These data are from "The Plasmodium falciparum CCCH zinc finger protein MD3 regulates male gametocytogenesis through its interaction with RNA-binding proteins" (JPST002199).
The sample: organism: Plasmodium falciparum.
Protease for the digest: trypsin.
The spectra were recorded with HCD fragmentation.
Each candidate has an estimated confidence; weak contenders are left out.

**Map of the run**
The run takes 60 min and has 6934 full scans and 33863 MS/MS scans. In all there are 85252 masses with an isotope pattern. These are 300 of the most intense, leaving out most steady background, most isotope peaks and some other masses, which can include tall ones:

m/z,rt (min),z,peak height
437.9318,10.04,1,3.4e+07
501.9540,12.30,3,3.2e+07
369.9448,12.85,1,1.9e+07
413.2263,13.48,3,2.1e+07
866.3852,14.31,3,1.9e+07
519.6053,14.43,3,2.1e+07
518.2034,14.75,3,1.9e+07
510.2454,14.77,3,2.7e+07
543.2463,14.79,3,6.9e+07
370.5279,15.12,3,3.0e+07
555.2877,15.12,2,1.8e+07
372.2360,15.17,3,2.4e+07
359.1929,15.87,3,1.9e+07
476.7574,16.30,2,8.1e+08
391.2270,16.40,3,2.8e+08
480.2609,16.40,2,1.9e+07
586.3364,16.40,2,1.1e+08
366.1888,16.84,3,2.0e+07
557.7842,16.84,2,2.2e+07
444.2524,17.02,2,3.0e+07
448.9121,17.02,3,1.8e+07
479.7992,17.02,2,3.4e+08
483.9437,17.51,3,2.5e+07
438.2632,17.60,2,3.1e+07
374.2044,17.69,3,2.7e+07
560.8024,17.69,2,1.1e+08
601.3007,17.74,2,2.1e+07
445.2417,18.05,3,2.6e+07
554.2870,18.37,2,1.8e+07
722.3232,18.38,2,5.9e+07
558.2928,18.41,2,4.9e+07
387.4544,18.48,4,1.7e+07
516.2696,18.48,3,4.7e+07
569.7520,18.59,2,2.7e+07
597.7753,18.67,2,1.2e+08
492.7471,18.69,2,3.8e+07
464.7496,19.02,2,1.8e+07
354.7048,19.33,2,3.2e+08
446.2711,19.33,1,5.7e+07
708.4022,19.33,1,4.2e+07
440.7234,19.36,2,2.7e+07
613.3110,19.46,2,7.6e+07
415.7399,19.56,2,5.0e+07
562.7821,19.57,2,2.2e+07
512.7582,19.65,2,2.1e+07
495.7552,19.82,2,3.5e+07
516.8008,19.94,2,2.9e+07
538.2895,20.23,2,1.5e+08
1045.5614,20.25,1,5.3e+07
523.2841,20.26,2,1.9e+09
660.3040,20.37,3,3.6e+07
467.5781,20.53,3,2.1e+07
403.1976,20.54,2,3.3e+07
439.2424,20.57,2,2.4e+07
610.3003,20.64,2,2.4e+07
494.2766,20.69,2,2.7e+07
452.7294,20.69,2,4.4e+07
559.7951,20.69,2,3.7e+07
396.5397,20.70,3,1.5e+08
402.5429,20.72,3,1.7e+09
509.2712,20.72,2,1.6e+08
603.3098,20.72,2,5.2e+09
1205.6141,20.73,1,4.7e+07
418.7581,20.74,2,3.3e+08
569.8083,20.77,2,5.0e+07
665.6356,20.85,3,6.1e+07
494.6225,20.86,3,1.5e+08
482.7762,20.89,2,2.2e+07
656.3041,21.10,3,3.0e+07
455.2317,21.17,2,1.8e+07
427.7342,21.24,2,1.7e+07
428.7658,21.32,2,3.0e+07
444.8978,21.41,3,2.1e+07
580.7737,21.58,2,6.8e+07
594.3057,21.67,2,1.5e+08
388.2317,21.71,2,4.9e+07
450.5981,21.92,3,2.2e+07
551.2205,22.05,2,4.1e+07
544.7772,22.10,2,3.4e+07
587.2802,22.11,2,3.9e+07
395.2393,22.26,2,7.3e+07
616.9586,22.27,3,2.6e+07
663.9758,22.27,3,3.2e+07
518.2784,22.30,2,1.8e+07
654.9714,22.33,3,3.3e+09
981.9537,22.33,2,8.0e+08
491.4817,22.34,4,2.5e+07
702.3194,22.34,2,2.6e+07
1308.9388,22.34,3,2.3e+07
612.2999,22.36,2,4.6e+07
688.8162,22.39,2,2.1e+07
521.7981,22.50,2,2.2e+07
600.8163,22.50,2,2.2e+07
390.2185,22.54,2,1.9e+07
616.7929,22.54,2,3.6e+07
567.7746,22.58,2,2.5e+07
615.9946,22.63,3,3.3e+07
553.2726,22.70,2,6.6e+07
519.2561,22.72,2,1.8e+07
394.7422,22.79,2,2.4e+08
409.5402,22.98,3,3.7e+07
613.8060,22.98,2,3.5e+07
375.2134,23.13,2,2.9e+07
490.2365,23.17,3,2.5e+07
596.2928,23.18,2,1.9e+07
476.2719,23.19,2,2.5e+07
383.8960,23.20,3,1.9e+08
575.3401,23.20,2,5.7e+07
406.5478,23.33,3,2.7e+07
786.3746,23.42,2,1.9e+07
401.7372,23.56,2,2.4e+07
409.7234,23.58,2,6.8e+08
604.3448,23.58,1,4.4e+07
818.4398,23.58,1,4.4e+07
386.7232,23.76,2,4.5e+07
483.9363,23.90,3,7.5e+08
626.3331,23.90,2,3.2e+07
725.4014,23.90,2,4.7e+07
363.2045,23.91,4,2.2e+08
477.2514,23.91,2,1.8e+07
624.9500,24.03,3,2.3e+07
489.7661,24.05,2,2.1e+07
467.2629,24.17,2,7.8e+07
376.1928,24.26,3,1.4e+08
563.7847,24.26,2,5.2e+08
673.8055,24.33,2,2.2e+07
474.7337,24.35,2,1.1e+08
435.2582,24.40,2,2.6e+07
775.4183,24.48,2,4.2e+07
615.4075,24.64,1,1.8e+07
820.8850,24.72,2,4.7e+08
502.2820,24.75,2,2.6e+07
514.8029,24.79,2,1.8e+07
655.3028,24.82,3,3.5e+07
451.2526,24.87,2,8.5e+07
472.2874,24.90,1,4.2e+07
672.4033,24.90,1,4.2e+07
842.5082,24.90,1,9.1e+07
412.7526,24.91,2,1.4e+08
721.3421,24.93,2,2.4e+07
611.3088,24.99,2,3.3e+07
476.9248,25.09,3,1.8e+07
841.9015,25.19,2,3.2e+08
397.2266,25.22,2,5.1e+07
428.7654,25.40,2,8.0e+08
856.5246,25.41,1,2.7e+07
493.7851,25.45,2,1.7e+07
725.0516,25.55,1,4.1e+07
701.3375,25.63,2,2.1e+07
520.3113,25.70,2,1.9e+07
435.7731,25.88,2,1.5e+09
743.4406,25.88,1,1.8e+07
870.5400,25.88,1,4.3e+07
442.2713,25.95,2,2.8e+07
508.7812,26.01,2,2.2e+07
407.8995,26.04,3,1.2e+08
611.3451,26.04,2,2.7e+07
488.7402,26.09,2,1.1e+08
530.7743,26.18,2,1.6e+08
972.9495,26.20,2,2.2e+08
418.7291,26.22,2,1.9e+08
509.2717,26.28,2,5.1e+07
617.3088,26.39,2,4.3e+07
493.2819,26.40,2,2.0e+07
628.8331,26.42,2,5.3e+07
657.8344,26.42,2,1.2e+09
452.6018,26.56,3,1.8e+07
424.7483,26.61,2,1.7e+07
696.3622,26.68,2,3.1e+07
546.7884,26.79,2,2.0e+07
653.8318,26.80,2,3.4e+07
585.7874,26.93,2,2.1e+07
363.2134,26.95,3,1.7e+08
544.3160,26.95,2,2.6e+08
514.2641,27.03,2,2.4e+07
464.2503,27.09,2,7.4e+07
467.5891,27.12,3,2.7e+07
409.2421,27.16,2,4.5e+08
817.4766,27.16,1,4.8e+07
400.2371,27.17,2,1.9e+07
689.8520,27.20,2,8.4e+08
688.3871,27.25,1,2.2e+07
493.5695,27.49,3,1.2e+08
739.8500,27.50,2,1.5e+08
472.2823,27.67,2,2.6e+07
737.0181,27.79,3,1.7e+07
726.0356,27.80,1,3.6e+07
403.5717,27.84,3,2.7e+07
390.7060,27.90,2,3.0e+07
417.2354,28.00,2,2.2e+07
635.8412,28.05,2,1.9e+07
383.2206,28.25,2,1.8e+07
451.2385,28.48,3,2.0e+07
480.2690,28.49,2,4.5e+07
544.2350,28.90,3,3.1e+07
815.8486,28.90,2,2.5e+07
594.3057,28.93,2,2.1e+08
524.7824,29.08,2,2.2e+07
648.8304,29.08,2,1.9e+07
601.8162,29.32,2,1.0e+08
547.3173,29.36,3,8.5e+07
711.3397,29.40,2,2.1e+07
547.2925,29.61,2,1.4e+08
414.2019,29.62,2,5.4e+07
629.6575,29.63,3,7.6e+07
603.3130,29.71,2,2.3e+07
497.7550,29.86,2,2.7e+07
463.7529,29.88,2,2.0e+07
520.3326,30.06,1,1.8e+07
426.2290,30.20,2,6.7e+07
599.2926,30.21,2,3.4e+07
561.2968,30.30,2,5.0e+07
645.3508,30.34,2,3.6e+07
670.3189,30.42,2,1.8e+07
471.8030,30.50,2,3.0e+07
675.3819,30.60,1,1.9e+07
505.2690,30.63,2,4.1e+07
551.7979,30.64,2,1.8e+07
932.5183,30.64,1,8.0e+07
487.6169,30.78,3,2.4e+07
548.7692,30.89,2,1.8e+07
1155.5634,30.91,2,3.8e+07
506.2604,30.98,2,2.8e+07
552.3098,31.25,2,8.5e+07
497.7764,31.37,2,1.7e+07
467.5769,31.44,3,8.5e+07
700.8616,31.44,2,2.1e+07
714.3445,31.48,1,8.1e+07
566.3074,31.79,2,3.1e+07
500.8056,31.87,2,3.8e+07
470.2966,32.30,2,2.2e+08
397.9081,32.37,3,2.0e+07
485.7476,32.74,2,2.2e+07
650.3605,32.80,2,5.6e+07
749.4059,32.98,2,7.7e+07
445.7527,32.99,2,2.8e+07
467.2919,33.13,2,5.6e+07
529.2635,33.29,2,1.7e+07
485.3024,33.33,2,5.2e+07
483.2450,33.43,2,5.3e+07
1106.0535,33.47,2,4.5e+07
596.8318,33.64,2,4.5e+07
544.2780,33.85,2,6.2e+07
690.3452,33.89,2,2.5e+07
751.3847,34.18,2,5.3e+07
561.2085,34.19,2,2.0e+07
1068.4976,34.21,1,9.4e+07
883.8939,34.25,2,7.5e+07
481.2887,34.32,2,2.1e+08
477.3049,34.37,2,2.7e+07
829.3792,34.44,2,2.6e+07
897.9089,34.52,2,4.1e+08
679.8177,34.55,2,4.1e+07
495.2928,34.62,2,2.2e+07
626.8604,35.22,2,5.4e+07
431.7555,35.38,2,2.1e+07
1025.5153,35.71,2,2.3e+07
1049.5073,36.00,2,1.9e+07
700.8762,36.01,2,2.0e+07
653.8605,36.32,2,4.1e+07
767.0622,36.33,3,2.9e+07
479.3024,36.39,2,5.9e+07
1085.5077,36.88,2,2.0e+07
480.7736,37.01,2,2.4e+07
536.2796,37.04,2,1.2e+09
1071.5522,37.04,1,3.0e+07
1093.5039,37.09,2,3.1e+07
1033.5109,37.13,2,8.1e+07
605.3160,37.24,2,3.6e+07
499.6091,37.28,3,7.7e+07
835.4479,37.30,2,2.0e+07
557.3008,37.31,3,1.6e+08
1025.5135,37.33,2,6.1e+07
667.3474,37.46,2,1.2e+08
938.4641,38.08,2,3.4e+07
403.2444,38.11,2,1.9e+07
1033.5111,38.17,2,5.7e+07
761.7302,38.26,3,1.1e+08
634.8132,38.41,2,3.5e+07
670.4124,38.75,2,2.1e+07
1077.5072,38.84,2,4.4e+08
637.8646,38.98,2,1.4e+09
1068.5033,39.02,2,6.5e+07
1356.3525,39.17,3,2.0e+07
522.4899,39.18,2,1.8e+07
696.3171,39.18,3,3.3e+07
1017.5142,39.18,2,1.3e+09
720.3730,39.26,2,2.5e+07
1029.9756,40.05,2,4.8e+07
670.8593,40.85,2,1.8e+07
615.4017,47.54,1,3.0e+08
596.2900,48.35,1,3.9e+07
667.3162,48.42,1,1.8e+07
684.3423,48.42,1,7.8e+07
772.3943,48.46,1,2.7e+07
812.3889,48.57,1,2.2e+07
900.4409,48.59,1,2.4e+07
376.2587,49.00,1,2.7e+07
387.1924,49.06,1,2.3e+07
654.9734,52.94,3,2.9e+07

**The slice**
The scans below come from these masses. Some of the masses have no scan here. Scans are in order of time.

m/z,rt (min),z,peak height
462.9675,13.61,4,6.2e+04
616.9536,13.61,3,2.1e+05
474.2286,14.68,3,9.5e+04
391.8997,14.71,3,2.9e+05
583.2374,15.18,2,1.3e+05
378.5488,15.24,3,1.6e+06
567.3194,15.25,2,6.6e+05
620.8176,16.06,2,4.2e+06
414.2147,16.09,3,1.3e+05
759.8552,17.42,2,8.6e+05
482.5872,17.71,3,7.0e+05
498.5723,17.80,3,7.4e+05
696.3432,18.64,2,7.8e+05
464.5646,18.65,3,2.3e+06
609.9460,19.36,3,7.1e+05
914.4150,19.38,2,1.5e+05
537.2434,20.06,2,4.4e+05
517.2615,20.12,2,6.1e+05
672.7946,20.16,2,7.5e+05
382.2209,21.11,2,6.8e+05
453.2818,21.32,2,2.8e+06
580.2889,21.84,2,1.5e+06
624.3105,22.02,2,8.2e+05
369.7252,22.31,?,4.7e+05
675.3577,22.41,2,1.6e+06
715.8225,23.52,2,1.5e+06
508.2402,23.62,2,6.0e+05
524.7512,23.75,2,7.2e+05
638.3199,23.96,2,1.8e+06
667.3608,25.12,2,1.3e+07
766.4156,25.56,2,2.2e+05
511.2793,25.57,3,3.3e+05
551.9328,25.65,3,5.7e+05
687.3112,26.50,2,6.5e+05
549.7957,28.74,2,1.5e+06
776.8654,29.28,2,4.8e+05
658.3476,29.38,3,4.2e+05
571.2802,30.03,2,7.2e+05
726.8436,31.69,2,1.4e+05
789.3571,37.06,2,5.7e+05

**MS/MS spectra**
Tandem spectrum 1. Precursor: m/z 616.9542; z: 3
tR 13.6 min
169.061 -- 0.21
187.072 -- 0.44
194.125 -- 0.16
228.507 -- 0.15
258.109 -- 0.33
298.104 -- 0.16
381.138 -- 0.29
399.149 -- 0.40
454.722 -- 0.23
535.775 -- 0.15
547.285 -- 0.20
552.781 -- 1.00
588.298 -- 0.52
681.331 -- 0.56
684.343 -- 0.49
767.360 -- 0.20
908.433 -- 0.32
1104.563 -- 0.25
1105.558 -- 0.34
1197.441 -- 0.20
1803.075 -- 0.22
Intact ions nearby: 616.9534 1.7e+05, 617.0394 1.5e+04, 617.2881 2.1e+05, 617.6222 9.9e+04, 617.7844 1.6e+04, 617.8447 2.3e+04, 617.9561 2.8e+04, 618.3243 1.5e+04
Ion assignments: 169.061 b2-H2O, 187.072 b2, 258.109 int AGE, 298.104 b3-H2O, 399.149 b4-H2O, 454.722 y8(2+), 547.285 y5, 552.781 y10(2+), 588.298 y11(2+), 681.331 y13(2+), 684.343 y6, 908.433 y8, 1104.563 y10
Peptide call: EGETAGEAPVSHHAATER
Estimated probability: 0.90

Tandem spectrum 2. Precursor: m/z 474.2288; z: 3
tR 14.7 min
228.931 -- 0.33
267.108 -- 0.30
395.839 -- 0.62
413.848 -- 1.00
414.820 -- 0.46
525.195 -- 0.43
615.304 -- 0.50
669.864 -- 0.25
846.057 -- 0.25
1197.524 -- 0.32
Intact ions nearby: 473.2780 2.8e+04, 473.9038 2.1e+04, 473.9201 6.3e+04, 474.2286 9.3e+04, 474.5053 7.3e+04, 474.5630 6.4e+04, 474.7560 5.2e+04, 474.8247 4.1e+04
Ion assignments: 267.108 b2, 525.195 b4, 615.304 y5
Peptide call: EHEEPALTTHEK
Estimated probability: 0.90

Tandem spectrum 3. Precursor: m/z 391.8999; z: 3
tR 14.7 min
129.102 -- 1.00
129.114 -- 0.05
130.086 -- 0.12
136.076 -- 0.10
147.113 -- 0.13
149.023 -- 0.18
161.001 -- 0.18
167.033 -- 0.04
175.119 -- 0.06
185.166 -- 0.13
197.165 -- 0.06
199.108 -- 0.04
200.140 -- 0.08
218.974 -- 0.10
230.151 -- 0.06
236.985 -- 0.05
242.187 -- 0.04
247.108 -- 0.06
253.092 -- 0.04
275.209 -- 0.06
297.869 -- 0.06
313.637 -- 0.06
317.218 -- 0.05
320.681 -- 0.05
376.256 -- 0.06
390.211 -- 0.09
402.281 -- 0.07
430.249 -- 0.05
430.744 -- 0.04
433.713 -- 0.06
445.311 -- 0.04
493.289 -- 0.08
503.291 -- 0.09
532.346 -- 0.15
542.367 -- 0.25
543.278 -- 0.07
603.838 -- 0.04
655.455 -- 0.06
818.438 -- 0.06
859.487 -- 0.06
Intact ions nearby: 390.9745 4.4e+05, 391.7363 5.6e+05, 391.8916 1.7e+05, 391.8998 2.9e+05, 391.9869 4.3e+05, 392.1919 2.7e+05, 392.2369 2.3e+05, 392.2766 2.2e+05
Ion assignments: 129.102 y1-H2O, 130.086 y1-NH3, 147.113 y1, 275.209 y2, 445.311 y4, 532.346 y5, 543.278 b5
Peptide call: KVEEGVSGLKK
Estimated probability: 0.90

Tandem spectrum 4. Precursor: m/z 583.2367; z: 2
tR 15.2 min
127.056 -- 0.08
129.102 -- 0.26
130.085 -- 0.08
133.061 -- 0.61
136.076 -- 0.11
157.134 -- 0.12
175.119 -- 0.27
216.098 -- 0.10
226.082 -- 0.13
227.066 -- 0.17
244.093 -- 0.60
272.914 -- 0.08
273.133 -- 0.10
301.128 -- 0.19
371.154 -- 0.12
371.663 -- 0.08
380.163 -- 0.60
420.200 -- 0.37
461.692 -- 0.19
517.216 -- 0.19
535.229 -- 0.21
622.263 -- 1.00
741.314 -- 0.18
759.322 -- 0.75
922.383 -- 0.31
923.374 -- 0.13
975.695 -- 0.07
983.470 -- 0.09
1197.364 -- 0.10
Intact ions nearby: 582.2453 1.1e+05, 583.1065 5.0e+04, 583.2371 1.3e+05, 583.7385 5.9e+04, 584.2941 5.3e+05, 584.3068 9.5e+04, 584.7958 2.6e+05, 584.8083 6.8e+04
Ion assignments: 136.076 Y immonium, 175.119 y1, 216.098 a2, 226.082 b2-H2O, 227.066 b2-NH3, 244.093 b2, 273.133 int YH-CO, 301.128 int YH, 371.154 y6-H2O(2+), 380.163 y6(2+), 420.200 y3, 461.692 y7(2+), 517.216 y4-H2O, 535.229 y4, 622.263 y5, 741.314 y6-H2O, 759.322 y6, 922.383 y7
Peptide call: DQYHSDMNR
Estimated probability: 0.99

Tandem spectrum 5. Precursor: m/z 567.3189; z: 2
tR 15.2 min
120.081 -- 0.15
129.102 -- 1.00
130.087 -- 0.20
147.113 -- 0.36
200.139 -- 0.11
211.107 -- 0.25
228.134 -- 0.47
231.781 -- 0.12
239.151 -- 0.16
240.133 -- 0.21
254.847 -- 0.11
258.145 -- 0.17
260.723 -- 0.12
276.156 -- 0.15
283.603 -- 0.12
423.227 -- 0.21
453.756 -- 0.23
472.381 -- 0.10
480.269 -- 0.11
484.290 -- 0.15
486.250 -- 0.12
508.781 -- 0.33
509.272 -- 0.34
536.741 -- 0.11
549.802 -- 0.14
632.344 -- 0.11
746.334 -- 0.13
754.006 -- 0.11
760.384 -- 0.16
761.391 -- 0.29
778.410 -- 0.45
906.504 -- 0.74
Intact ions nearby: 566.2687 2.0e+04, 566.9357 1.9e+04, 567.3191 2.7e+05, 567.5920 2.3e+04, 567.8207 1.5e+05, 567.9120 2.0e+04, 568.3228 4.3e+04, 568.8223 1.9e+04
Ion assignments: 120.081 F immonium, 129.102 y1-H2O, 130.087 y1-NH3, 147.113 y1, 200.139 a2, 211.107 b2-NH3, 228.134 b2, 258.145 y2-H2O, 276.156 y2, 423.227 y3, 453.756 y7(2+), 484.290 b4, 508.781 y8-H2O(2+), 509.272 y8-NH3(2+), 632.344 y5-H2O, 778.410 y6, 906.504 y7
Peptide call: VQKQQVFEK
Estimated probability: 0.95

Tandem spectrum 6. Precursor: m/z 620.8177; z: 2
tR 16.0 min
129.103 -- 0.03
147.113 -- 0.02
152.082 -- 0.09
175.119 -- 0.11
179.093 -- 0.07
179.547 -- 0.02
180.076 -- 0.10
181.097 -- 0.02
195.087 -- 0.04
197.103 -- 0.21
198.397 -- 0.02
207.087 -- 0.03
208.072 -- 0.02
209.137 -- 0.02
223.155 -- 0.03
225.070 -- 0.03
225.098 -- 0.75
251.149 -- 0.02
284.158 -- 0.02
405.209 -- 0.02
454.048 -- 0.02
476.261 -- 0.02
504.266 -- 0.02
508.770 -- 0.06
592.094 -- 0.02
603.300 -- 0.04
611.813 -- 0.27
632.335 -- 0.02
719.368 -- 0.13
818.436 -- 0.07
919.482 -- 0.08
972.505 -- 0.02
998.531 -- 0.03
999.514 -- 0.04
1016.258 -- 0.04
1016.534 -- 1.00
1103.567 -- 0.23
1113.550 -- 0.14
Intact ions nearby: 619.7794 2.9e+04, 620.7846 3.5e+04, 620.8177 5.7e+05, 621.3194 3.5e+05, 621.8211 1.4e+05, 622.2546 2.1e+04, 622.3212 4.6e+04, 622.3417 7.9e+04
Ion assignments: 175.119 y1, 197.103 a2, 207.087 b2-H2O, 225.098 b2, 405.209 y3, 508.770 y9(2+), 611.813 prec-H2O(2+), 632.335 y5, 719.368 y6, 818.436 y7, 919.482 y8, 998.531 y9-H2O, 999.514 y9-NH3, 1016.534 y9, 1103.567 y10
Peptide call: HSPTVSQVTER
Estimated probability: 0.99

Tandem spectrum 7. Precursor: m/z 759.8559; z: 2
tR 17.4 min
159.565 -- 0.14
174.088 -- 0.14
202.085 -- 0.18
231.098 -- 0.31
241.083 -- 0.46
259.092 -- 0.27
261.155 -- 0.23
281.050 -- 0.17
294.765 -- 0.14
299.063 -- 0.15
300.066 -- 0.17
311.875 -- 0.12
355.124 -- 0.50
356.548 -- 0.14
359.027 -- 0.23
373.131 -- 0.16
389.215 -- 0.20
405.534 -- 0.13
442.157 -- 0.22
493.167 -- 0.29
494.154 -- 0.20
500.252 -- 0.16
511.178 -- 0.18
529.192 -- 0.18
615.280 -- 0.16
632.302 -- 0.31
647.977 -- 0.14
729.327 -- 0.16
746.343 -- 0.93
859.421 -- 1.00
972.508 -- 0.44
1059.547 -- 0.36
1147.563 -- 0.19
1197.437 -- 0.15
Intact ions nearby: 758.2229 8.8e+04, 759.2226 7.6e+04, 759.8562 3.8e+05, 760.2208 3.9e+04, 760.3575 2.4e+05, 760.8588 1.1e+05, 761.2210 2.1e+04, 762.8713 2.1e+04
Ion assignments: 231.098 a2, 241.083 b2-H2O, 259.092 b2, 261.155 y2, 355.124 b3-H2O, 373.131 b3, 389.215 y3, 442.157 b4-H2O, 500.252 y4-H2O, 529.192 b5-H2O, 615.280 y5-NH3, 632.302 y5, 729.327 y6-NH3, 746.343 y6, 859.421 y7, 972.508 y8, 1059.547 y9
Peptide call: EENSSIINNEQNK
Estimated probability: 0.99

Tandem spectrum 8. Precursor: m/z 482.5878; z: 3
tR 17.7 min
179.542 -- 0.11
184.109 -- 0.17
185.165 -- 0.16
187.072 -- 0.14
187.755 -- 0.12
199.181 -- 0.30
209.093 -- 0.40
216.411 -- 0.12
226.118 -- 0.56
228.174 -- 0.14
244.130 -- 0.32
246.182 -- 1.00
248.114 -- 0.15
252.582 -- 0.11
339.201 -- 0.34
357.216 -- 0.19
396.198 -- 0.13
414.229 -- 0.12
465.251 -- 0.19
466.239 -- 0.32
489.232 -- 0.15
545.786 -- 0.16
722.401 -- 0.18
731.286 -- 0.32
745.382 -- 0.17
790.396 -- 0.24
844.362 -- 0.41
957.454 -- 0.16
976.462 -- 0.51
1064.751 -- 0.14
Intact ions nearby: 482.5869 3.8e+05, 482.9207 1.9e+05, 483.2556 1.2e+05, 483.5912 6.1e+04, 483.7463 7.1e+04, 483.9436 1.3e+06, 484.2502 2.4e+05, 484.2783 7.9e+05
Ion assignments: 187.072 int GE, 226.118 b2-H2O, 244.130 b2, 246.182 y2, 339.201 b3-H2O, 357.216 b3, 790.396 y7, 976.462 y9
Peptide call: DKLLGEGDKEDVK
Estimated probability: 0.90

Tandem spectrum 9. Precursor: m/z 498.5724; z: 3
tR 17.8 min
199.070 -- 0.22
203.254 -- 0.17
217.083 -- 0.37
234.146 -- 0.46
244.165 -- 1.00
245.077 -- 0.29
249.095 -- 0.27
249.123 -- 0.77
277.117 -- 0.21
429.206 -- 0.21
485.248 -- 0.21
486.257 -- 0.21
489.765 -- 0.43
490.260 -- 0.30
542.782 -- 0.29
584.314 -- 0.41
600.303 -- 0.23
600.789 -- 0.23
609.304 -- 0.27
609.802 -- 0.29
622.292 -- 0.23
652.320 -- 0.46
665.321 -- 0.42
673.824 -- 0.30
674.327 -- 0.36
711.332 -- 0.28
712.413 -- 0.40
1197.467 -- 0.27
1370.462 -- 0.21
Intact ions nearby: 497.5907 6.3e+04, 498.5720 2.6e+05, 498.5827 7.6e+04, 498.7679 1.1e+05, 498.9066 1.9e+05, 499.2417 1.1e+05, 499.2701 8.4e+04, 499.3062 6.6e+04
Ion assignments: 234.146 y2, 249.123 a2, 277.117 b2, 485.248 y4, 542.782 y9-H2O(2+), 584.314 y5, 600.303 y10-H2O(2+), 600.789 y10-NH3(2+), 609.304 y10(2+), 609.802 y10(2+) iso1, 673.824 y11(2+), 674.327 y11(2+) iso1, 712.413 y6
Peptide call: FEDENFKVNHSK
Estimated probability: 0.99

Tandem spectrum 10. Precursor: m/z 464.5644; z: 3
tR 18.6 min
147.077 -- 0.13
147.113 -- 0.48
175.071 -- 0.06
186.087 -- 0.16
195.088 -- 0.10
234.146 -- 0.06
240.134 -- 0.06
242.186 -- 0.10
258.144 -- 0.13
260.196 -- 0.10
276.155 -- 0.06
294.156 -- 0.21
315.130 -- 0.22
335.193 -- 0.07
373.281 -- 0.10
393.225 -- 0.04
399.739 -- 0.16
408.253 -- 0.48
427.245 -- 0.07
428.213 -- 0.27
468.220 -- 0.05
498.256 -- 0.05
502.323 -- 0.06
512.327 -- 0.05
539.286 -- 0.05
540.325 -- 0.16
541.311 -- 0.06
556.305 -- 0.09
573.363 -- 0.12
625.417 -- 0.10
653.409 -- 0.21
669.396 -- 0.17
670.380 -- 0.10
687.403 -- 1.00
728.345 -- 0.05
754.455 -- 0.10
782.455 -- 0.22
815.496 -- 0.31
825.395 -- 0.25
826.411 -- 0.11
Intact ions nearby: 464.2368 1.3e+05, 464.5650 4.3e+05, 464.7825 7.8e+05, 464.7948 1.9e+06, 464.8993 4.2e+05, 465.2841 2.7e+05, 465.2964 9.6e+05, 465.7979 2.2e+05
Ion assignments: 147.077 a2, 147.113 y1, 175.071 b2, 234.146 y2, 335.193 y3, 468.220 b5, 498.256 y4, 728.345 y6, 825.395 y7
Peptide call: SSVGHVPTEYTSK
Estimated probability: 0.99
Probable co-eluting peptide: IKNAELIK, 2+, precursor 464.80. Ions: 242.186 b2, 260.196 y2, 373.281 y3, 502.323 y4, 556.305 b5, 573.363 y5, 669.396 b6, 687.403 y6, 815.496 y7

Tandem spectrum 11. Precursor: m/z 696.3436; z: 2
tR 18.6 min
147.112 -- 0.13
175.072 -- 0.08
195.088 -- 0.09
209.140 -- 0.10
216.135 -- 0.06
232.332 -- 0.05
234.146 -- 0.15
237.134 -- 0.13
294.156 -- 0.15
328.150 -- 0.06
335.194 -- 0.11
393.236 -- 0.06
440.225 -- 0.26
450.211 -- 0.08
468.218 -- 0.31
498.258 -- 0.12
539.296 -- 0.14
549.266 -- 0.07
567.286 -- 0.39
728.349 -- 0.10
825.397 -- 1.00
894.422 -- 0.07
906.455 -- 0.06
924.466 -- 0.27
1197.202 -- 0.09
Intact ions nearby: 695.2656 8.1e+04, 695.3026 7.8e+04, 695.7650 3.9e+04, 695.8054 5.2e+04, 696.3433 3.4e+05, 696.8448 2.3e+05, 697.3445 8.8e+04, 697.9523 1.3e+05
The same neutral mass as scan 10, at another charge and at about the same time. The peaks in common include that scan's b2, b5, y1, y2, y3, y4, y6 and y7.
Ion assignments: 147.112 y1, 175.072 b2, 195.088 int GH, 209.140 int HV-CO, 216.135 y2-H2O, 234.146 y2, 237.134 int HV, 294.156 int VGH, 328.150 int PTE, 335.194 y3, 440.225 a5, 450.211 b5-H2O, 468.218 b5, 498.258 y4, 539.296 a6, 567.286 b6, 728.349 y6, 825.397 y7, 894.422 b9, 906.455 y8-H2O, 924.466 y8
Peptide call: SSVGHVPTEYTSK
Estimated probability: 0.99

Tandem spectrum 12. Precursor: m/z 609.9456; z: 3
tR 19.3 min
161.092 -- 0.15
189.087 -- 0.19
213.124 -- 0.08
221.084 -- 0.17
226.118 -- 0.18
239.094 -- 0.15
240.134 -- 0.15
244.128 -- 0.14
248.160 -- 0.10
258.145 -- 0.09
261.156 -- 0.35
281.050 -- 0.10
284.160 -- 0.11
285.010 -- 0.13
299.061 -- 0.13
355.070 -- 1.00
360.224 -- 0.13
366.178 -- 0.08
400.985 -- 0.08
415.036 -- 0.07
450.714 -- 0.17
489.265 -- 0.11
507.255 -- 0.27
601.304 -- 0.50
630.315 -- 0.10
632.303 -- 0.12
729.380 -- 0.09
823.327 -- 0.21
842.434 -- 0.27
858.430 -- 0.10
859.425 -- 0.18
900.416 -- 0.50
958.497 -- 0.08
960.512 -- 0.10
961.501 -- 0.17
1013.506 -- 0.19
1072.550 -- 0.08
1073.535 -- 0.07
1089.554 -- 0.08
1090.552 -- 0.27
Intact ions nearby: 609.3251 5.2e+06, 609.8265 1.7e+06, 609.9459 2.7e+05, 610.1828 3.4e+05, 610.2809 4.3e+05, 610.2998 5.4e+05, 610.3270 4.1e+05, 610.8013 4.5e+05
Ion assignments: 258.145 y2-NH3, 366.178 b3, 632.303 y5, 823.327 b7, 842.434 y7
Peptide call: DIHNDNNYPLNENQK
Estimated probability: 0.90

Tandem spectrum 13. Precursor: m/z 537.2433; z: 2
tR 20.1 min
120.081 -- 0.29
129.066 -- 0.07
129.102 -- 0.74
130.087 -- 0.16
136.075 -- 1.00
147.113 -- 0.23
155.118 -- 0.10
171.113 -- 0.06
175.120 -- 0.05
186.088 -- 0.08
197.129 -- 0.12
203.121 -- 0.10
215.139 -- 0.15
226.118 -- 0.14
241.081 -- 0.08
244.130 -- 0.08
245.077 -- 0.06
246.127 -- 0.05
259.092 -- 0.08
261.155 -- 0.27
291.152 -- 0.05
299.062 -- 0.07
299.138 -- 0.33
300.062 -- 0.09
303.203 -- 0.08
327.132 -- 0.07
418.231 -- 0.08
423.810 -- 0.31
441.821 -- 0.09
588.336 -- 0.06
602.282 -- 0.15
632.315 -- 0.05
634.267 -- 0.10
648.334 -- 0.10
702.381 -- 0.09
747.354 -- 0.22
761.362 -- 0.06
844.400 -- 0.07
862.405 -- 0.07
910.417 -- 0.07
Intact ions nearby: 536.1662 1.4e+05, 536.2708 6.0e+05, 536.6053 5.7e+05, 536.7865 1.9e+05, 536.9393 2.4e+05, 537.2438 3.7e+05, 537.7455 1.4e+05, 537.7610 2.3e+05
Ion assignments: 129.102 y1-H2O, 130.087 y1-NH3, 136.075 Y immonium, 147.113 y1, 241.081 int EE-H2O, 244.130 y2-NH3, 245.077 int DE, 259.092 int EE, 261.155 y2, 299.138 a2, 327.132 b2, 634.267 y5, 747.354 y6, 910.417 y7
Peptide call: YYLDEENK
Estimated probability: 0.99

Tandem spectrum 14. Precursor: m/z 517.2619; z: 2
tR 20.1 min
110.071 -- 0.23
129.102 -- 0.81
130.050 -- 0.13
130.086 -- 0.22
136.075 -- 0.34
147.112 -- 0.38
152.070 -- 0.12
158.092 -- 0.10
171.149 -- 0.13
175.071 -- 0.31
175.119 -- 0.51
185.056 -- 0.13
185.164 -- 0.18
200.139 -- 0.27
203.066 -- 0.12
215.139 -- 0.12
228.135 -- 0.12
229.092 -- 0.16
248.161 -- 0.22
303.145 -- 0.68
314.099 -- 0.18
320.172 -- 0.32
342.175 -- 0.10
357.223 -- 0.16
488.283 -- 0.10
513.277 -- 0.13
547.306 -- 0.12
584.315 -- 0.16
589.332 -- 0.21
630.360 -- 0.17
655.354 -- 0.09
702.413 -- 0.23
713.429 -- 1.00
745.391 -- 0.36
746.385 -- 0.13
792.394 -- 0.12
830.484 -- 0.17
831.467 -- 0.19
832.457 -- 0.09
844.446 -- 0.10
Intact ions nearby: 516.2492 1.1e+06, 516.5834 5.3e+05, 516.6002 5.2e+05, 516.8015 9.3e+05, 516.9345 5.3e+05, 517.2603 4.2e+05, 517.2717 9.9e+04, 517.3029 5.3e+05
Ion assignments: 129.102 y1-H2O, 130.086 y1-NH3, 147.112 y1, 175.071 a2, 185.056 b2-H2O, 203.066 b2, 248.161 y2, 314.099 b3-H2O, 342.175 int INN, 589.332 y5, 702.413 y6, 831.467 y7
Peptide call: DSEINNITK
Estimated probability: 0.99

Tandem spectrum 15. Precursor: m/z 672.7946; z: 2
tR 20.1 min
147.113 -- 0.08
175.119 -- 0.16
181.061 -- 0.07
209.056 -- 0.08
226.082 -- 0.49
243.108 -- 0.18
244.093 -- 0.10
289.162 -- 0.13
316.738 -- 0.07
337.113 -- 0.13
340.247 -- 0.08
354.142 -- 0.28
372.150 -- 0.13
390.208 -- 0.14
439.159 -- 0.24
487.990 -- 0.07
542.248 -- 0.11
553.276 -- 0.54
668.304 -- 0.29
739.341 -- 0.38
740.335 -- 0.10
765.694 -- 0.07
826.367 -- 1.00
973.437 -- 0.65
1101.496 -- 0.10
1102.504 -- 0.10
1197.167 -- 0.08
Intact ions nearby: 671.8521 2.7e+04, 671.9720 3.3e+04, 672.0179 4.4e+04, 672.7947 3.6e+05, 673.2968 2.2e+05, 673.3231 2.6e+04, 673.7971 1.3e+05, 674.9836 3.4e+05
Ion assignments: 175.119 y1, 226.082 b2-H2O, 243.108 int NQ, 244.093 b2, 289.162 y2, 354.142 b3-H2O, 372.150 b3, 390.208 y3, 542.248 y9-H2O(2+), 553.276 y4, 668.304 y5, 739.341 y6, 826.367 y7, 973.437 y8, 1101.496 y9, 1102.504 y9 iso1
Peptide call: ENQFSADYTNR
Estimated probability: 0.99

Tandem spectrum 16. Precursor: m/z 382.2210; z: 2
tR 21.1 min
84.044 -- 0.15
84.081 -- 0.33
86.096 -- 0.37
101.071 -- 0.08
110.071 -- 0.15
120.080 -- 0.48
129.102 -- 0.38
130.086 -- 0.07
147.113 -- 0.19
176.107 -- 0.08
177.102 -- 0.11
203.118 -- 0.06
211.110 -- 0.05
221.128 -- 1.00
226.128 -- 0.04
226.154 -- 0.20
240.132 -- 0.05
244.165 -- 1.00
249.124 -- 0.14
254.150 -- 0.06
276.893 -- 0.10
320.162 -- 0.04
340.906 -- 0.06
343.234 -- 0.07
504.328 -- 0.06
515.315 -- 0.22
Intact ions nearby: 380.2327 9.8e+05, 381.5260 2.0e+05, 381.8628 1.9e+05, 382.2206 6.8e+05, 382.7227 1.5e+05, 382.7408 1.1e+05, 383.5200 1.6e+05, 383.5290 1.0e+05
Ion assignments: 84.081 K-NH3 immonium, 120.080 F immonium, 129.102 y1-H2O, 130.086 y1-NH3, 147.113 y1, 221.128 a2, 226.154 y2-H2O, 244.165 y2, 249.124 b2, 320.162 b3, 343.234 y3, 515.315 y5
Peptide call: TFATVPK
Estimated probability: 0.95

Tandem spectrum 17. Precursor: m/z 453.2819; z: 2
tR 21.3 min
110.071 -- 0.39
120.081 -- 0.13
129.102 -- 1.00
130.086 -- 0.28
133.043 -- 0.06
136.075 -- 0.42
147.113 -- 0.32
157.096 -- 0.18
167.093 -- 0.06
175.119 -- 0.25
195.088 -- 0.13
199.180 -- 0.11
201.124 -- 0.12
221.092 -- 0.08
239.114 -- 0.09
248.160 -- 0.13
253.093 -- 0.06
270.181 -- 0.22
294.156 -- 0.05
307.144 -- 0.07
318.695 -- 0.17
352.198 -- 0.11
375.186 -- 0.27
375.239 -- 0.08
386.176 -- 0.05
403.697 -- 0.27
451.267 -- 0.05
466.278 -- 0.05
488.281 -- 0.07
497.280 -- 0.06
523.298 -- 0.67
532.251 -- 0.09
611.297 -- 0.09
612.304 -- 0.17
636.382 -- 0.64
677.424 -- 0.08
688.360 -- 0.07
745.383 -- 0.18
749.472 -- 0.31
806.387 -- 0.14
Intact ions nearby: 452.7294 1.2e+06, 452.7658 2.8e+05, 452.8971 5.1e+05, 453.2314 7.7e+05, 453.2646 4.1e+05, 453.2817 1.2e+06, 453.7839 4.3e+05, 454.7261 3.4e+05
Ion assignments: 129.102 a2, 136.075 Y immonium, 157.096 b2, 175.119 y1, 221.092 int GY, 270.181 b3, 318.695 y5(2+), 375.239 y6(2+), 466.278 y3, 523.298 y4, 636.382 y5, 749.472 y6
Peptide call: GVILGYKR
Estimated probability: 0.99
Probable co-eluting peptide: THIVC(+57.02)TLGPAC(+57.02)K, 3+, precursor 452.90. Ions: 147.113 y1, 239.114 b2, 307.144 y2, 352.198 b3, 451.267 b4, 532.251 y5, 611.297 b5

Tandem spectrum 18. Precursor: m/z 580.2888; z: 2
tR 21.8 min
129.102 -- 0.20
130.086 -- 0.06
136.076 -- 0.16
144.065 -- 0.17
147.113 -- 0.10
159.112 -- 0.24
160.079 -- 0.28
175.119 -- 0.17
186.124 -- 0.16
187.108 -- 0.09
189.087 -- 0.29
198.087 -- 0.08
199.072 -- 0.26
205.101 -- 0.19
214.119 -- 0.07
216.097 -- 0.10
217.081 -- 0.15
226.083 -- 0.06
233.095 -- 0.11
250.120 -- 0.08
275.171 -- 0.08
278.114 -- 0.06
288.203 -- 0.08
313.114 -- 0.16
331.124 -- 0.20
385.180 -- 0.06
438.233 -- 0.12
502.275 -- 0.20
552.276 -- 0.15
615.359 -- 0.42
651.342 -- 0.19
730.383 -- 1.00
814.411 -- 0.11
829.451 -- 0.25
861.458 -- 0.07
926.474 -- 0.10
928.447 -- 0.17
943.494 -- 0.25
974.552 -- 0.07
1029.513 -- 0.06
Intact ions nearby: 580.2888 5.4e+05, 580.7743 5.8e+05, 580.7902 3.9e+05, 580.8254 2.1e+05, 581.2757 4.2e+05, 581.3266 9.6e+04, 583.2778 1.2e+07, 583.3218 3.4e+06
Ion assignments: 175.119 y1, 186.124 int NV-CO, 189.087 a2, 198.087 int TN-H2O, 199.072 b2-H2O, 214.119 int NV, 216.097 int TN, 217.081 b2, 313.114 b3-H2O, 331.124 b3, 502.275 y4, 615.359 y5, 730.383 y6, 829.451 y7, 926.474 y8-NH3, 943.494 y8
Peptide call: DTNVDLNNVR
Estimated probability: 0.99
Probable co-eluting peptide: MTNYVNYGAK, 2+, precursor 580.77. Ions: 147.113 y1, 233.095 b2, 275.171 y3, 438.233 y4, 552.276 y5, 651.342 y6, 814.411 y7, 928.447 y8

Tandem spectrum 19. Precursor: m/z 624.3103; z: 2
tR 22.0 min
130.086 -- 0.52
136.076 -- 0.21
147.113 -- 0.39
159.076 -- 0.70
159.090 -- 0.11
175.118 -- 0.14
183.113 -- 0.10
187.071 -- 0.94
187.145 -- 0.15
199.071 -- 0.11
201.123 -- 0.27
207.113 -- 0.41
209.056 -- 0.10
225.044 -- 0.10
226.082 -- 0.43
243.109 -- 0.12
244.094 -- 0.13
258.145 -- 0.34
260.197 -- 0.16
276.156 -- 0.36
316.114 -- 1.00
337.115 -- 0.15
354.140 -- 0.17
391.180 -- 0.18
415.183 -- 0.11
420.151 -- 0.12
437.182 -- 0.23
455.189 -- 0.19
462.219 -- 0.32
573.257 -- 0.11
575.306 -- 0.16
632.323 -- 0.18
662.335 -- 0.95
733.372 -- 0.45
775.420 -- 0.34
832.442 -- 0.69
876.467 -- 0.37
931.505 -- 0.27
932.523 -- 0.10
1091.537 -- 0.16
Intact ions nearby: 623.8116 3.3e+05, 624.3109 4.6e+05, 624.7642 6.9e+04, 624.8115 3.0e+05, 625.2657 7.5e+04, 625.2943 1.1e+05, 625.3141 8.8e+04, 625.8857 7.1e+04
Ion assignments: 130.086 y1-NH3, 147.113 y1, 159.076 int AD-CO, 183.113 int IS-H2O, 187.071 int AD, 201.123 int IS, 226.082 b2-H2O, 243.109 int NQ, 244.094 b2, 258.145 y2-H2O, 276.156 y2, 316.114 int ADE, 354.140 b3-H2O, 391.180 y3, 455.189 b4-H2O, 462.219 y4, 575.306 y5, 662.335 y6, 775.420 y7, 876.467 y8
Peptide call: ENQTISLADEK
Estimated probability: 0.99

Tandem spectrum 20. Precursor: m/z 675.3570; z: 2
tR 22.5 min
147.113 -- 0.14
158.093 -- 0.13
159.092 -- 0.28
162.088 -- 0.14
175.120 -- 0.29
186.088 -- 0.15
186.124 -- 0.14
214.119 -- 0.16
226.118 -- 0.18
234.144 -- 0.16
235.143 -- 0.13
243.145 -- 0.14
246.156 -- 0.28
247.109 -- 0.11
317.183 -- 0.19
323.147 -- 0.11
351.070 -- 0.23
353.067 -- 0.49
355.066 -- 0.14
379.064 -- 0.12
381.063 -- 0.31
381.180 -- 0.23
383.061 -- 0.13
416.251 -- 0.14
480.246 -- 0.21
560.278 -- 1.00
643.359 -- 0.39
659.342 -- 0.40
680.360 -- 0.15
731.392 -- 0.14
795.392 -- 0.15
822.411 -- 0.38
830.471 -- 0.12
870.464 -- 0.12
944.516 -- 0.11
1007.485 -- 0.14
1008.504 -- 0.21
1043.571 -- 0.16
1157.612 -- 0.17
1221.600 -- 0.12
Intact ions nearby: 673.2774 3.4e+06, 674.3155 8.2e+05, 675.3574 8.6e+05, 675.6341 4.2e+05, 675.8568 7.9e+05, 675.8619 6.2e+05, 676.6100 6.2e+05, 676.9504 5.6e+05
Ion assignments: 147.113 y1, 226.118 b2-NH3, 234.144 y2, 243.145 b2, 317.183 y3-CH4SO, 381.180 y3, 416.251 y4-CH4SO, 480.246 y4, 643.359 prec-CH4SO(2+), 680.360 y6, 731.392 y7-CH4SO, 795.392 y7, 870.464 b8, 1008.504 y9, 1043.571 y10-CH4SO, 1157.612 y11-CH4SO, 1221.600 y11
Peptide call: KNVNVDSIVM(+15.99)SK
Estimated probability: 0.99

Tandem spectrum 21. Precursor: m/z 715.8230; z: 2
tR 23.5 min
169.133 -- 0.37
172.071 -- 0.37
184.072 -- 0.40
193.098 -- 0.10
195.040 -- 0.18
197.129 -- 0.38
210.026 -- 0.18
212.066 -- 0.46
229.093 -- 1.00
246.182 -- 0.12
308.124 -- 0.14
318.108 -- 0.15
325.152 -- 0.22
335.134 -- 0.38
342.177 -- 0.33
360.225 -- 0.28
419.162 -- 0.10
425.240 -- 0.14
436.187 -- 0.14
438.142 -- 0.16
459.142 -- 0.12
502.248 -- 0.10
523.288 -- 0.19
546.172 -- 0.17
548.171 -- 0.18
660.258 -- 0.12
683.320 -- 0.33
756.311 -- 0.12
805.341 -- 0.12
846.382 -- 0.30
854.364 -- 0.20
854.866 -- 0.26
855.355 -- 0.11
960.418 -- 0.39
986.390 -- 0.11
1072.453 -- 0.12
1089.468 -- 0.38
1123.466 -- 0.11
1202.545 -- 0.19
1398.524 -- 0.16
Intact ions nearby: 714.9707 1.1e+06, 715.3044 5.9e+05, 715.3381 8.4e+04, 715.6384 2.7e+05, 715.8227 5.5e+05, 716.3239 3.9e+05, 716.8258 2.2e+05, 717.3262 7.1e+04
Ion assignments: 212.066 b2-NH3, 229.093 b2, 246.182 y2, 325.152 b3-NH3, 342.177 b3, 360.225 y3, 438.142 int NYC(+57.02), 523.288 y4, 683.320 y5, 846.382 y6, 960.418 y7, 1089.468 y8, 1202.545 y9
Peptide call: NNLENYC(+57.02)YNVK
Estimated probability: 0.99

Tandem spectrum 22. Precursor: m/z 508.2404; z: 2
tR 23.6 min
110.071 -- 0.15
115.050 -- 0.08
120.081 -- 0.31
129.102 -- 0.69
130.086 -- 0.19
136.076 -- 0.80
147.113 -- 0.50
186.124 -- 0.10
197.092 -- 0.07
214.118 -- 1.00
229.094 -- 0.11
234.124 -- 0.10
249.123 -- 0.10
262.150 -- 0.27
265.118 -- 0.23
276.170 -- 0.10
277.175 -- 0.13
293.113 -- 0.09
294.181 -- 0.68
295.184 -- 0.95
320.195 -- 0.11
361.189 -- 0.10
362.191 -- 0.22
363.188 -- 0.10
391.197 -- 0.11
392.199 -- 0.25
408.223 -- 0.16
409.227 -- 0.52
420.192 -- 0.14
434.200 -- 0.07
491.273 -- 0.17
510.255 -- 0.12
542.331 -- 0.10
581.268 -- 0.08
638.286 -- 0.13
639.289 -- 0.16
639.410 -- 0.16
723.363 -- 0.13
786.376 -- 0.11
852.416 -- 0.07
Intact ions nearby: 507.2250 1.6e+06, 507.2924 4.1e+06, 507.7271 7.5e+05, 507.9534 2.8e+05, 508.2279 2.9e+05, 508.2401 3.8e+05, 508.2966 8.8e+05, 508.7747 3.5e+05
Ion assignments: 120.081 F immonium, 129.102 y1-H2O, 130.086 y1-NH3, 136.076 Y immonium, 147.113 y1, 265.118 a2, 293.113 b2, 361.189 int NVF, 362.191 y6(2+), 363.188 y3, 510.255 y4, 723.363 y6, 852.416 y7
Peptide call: YENVFSEK
Estimated probability: 0.98
Probable co-eluting peptide: GGNFGFGDSR, 2+, precursor 507.23. Ions: 115.050 b2, 229.094 b3, 262.150 y2, 434.200 y4, 581.268 y5, 638.286 y6

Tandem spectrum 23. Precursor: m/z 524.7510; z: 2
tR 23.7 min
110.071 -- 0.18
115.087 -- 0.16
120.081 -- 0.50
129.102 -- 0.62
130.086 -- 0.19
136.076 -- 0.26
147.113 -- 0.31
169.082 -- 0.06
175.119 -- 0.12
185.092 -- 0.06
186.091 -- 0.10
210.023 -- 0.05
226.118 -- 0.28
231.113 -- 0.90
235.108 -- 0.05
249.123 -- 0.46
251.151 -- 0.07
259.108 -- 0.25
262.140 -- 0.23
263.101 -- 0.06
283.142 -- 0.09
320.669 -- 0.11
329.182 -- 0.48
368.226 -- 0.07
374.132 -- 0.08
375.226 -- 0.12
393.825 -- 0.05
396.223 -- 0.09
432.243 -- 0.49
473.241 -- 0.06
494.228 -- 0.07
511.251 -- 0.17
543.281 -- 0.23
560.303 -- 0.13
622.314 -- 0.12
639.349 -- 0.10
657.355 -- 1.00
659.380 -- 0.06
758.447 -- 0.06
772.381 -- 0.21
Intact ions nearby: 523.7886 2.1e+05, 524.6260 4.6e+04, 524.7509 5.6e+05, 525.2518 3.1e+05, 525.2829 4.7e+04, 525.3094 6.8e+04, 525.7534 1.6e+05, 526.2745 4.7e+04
Ion assignments: 120.081 F immonium, 129.102 y1-H2O, 130.086 y1-NH3, 147.113 y1, 226.118 int PQ, 235.108 int FD-CO, 249.123 a2, 259.108 b2-H2O, 262.140 y2, 263.101 int FD, 283.142 int PQG, 320.669 y6-NH3(2+), 329.182 y6(2+), 374.132 b3-H2O, 375.226 y3, 396.223 int PQGL, 432.243 y4, 511.251 int PQGLD, 543.281 y5-NH3, 560.303 y5, 639.349 y6-H2O, 657.355 y6, 772.381 y7
Peptide call: EFDPQGLDK
Estimated probability: 0.99

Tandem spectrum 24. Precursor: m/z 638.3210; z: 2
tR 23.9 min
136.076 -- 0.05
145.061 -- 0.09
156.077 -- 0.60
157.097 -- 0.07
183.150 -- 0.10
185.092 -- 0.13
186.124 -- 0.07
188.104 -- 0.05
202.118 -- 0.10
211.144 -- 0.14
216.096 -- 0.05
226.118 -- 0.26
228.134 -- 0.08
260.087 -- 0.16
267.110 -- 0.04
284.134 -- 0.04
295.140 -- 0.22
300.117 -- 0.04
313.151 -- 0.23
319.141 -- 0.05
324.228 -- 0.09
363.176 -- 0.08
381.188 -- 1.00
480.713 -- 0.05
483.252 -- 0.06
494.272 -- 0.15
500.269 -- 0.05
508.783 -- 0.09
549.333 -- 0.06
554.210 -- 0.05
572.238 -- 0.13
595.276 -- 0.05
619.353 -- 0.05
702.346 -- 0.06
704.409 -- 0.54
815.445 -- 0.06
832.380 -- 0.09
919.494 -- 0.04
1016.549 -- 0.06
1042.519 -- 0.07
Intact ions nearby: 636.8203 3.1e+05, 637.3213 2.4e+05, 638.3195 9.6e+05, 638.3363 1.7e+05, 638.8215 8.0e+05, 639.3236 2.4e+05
Ion assignments: 145.061 b2, 156.077 y1, 157.097 int PS-CO, 183.150 int PL-CO, 185.092 int PS, 188.104 int SQ-CO, 211.144 int PL, 216.096 int SQ, 226.118 int QP, 260.087 b3, 267.110 y2-NH3, 284.134 y2, 295.140 int PSQ-H2O, 300.117 int DPS, 313.151 int PSQ, 324.228 int PLL, 363.176 y3-H2O, 381.188 y3, 494.272 y4, 500.269 y9-NH3(2+), 508.783 y9(2+), 704.409 y6, 815.445 y7-NH3, 919.494 y8, 1016.549 y9
Peptide call: SGDPSQPLLPQH
Estimated probability: 0.99

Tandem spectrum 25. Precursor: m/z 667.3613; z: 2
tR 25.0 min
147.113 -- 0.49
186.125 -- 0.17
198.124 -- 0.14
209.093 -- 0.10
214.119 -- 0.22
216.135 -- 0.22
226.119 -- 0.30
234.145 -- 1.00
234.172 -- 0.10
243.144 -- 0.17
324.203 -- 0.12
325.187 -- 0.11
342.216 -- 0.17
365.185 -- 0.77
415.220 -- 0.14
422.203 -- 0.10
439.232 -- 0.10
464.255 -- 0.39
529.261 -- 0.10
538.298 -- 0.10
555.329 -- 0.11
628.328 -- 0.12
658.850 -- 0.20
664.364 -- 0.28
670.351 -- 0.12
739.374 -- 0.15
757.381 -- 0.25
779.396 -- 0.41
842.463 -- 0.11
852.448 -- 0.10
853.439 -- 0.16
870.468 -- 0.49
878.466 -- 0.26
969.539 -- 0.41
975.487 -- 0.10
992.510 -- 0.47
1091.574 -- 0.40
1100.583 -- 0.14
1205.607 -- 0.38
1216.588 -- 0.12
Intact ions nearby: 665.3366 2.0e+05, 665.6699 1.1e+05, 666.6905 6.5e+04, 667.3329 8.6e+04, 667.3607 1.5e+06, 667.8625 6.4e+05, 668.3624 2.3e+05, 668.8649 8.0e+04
Relative to scan 20, this peptide measures about 15.99 Da lighter. Shared peaks include scan 20's b2, b8, y1 and y2. Moved by the same mass: scan 20's y3 to 365.185, y4 to 464.255, y6 to 664.364, y7 to 779.396, y9 to 992.510.
Ion assignments: 147.113 y1, 186.125 int NV-CO, 214.119 int NV, 216.135 y2-H2O, 226.119 b2-NH3, 234.145 y2, 243.144 b2, 324.203 b3-H2O, 325.187 b3-NH3, 342.216 b3, 365.185 y3, 415.220 int VDSI, 439.232 b4-NH3, 464.255 y4, 538.298 b5-NH3, 555.329 b5, 658.850 prec-NH3(2+), 664.364 y6, 670.351 b6, 739.374 b7-H2O, 757.381 b7, 779.396 y7, 852.448 b8-H2O, 853.439 b8-NH3, 870.468 b8, 878.466 y8, 969.539 b9, 975.487 y9-NH3, 992.510 y9, 1091.574 y10, 1100.583 b10, 1205.607 y11
Peptide call: KNVNVDSIVMSK
Estimated probability: 0.99

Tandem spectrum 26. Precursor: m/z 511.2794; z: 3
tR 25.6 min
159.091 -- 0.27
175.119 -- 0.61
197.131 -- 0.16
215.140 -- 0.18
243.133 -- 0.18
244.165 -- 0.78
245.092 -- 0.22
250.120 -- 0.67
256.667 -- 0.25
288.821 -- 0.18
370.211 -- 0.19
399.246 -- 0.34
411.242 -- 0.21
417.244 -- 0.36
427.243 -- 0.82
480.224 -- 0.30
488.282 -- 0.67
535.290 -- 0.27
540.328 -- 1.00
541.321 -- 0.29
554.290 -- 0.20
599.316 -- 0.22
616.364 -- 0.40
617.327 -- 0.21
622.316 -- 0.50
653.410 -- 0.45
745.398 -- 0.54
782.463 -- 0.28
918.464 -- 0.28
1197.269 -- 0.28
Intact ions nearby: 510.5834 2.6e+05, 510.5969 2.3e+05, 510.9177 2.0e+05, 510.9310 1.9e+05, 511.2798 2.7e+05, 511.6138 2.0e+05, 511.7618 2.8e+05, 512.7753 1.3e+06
Ion assignments: 244.165 y2, 370.211 y4-H2O, 399.246 a4, 427.243 b4, 535.290 y5, 540.328 b5, 622.316 y6, 653.410 b6, 782.463 b7
Peptide call: GRNVIIEQSFGSPK
Estimated probability: 0.99

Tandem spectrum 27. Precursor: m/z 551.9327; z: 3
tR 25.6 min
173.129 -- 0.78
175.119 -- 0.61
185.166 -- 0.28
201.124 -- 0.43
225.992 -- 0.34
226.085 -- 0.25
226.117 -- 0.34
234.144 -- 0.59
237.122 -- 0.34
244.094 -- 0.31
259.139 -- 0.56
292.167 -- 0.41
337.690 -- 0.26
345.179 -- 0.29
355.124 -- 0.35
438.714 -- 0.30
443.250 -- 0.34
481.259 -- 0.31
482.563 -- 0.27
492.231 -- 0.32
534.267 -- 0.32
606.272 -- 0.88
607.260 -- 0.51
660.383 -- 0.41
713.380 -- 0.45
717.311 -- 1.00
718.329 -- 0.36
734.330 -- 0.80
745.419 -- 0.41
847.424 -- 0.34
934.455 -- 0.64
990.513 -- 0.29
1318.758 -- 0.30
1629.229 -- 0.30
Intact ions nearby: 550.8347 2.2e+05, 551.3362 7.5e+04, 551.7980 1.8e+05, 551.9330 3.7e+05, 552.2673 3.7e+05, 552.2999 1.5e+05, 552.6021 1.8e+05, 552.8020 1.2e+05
Ion assignments: 234.144 y2, 345.179 y3-H2O, 492.231 y4, 606.272 y5, 607.260 b5, 717.311 y6-NH3, 734.330 y6, 847.424 y7, 934.455 y8
Peptide call: MKTDMLSIQNEESK
Estimated probability: 0.50
Could also be: MKTDMLSLQNEESK - 0.50

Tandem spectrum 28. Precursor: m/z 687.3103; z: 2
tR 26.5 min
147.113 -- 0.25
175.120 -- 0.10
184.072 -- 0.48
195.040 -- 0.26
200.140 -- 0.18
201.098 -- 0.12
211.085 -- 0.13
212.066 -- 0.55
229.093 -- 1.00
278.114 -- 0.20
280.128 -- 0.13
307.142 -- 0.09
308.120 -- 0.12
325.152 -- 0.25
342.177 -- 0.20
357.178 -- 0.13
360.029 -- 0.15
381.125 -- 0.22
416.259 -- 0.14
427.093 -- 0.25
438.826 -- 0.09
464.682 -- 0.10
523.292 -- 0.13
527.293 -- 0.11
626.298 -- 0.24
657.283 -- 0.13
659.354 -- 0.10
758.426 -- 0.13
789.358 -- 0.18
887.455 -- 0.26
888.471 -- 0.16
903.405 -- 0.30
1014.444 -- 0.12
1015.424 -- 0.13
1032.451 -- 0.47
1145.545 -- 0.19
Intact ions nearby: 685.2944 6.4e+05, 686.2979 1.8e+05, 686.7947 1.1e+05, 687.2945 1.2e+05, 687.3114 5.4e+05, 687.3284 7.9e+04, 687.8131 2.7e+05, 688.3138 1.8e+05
Relative to scan 21, the neutral mass is about 57.03 Da lighter. Recurring here: scan 21's b2, b3 and y4. Shifted by that mass: that scan's y5 to 626.298, y6 to 789.358, y7 to 903.405, y8 to 1032.451, y9 to 1145.545.
Ion assignments: 147.113 y1, 201.098 a2, 211.085 b2-H2O, 212.066 b2-NH3, 229.093 b2, 278.114 int NY, 325.152 b3-NH3, 342.177 b3, 357.178 int NLE, 381.125 int NYC, 523.292 y4, 626.298 y5, 789.358 y6, 903.405 y7, 1014.444 y8-H2O, 1015.424 y8-NH3, 1032.451 y8, 1145.545 y9
Peptide call: NNLENYCYNVK
Estimated probability: 0.99

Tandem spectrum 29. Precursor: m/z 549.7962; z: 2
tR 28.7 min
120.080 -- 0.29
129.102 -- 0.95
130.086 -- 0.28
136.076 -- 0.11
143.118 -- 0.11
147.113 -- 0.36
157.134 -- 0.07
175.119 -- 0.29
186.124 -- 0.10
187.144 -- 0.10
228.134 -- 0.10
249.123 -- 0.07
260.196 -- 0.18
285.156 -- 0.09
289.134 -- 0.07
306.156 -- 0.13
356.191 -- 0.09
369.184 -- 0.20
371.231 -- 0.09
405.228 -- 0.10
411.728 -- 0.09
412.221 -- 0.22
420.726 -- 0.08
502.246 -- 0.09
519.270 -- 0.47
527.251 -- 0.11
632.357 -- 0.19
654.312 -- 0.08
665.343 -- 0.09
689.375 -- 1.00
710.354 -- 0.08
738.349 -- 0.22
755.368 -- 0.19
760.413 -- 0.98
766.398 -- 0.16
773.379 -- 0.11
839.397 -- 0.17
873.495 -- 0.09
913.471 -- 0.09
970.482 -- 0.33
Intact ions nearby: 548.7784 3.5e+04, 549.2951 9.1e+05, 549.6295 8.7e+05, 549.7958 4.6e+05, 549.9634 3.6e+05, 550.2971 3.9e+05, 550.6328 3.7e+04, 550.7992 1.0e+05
Ion assignments: 120.080 F immonium, 129.102 y1-H2O, 130.086 y1-NH3, 147.113 y1, 186.124 b2, 260.196 y2, 371.231 y3-H2O, 665.343 y5, 710.354 b6, 766.398 y6, 839.397 b7, 913.471 y7, 970.482 y8
Peptide call: KGFTFEELK
Estimated probability: 0.99

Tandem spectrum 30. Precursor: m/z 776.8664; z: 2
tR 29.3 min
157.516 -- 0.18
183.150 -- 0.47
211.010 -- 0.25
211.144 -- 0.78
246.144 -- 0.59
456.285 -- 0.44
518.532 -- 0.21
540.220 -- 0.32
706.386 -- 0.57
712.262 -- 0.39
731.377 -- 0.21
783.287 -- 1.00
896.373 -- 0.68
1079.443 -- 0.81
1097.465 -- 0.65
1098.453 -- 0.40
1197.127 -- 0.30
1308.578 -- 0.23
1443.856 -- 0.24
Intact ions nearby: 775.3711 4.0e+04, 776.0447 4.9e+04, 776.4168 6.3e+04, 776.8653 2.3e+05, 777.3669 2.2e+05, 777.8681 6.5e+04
Ion assignments: 183.150 int PL-CO, 211.144 int PL, 246.144 y2, 456.285 y4, 540.220 b11-H2O(2+), 712.262 b6, 783.287 b7, 896.373 b8, 1079.443 b11-H2O, 1097.465 b11
Peptide call: TDHNEDAIGGSPLLN
Estimated probability: 0.90

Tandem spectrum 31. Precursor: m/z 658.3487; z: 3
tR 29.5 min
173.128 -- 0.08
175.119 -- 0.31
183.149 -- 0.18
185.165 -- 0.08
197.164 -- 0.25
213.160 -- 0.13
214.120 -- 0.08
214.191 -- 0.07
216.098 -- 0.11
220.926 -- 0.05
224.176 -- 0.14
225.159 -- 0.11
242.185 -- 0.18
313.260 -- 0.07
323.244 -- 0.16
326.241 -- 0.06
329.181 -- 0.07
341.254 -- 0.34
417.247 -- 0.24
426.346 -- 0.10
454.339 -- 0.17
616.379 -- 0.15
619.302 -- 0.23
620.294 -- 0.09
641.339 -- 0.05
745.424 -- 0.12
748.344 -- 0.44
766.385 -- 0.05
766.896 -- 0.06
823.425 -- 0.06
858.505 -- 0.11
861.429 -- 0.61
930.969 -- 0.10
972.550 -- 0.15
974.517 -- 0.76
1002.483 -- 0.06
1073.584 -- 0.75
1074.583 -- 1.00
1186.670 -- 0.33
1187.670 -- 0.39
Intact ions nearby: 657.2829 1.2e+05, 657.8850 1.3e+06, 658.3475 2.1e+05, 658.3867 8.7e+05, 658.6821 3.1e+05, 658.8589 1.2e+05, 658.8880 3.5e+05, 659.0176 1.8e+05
Ion assignments: 173.128 a2, 175.119 y1, 329.181 b3, 616.379 y5, 745.424 y6, 766.385 y13(2+), 858.505 y7, 972.550 y8
Peptide call: ISQLDSDNKNLENTLIR
Estimated probability: 0.90

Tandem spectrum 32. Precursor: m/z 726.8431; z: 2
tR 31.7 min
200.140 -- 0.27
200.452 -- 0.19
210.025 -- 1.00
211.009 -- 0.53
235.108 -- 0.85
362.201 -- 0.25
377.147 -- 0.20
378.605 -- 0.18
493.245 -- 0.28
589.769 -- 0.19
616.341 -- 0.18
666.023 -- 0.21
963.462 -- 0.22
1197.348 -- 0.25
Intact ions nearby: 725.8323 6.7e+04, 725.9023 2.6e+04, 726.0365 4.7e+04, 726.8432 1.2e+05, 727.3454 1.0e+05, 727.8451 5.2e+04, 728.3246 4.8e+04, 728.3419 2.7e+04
Ion assignments: 235.108 a2, 362.201 y3, 377.147 b3, 493.245 y4, 963.462 y8
Peptide call: DFNINENIMTNK
Estimated probability: 0.90

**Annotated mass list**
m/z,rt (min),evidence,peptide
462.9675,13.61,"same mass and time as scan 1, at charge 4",EGETAGEAPVSHHAATER
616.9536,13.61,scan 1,EGETAGEAPVSHHAATER
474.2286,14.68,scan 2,EHEEPALTTHEK
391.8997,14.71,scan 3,KVEEGVSGLKK
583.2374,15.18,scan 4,DQYHSDMNR
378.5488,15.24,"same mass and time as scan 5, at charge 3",VQKQQVFEK
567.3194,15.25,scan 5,VQKQQVFEK
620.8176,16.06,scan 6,HSPTVSQVTER
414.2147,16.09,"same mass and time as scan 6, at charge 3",HSPTVSQVTER
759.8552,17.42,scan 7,EENSSIINNEQNK
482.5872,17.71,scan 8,DKLLGEGDKEDVK
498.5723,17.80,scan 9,FEDENFKVNHSK
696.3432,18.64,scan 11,SSVGHVPTEYTSK
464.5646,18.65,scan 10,SSVGHVPTEYTSK
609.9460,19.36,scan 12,DIHNDNNYPLNENQK
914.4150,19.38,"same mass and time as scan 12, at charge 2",DIHNDNNYPLNENQK
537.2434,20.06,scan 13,YYLDEENK
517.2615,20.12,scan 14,DSEINNITK
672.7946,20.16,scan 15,ENQFSADYTNR
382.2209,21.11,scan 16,TFATVPK
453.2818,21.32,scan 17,GVILGYKR
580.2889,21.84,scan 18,DTNVDLNNVR
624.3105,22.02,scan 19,ENQTISLADEK
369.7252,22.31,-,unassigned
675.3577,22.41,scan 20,KNVNVDSIVM(+15.99)SK
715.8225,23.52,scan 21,NNLENYC(+57.02)YNVK
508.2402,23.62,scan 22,YENVFSEK
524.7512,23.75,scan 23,EFDPQGLDK
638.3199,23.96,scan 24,SGDPSQPLLPQH
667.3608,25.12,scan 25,KNVNVDSIVMSK
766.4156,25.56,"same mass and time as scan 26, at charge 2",GRNVIIEQSFGSPK
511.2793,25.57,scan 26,GRNVIIEQSFGSPK
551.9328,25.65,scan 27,MKTDMLSIQNEESK (I or L uncertain)
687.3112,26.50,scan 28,NNLENYCYNVK
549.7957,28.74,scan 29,KGFTFEELK
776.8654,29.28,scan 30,TDHNEDAIGGSPLLN
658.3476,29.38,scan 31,ISQLDSDNKNLENTLIR
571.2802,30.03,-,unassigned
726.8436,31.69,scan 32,DFNINENIMTNK
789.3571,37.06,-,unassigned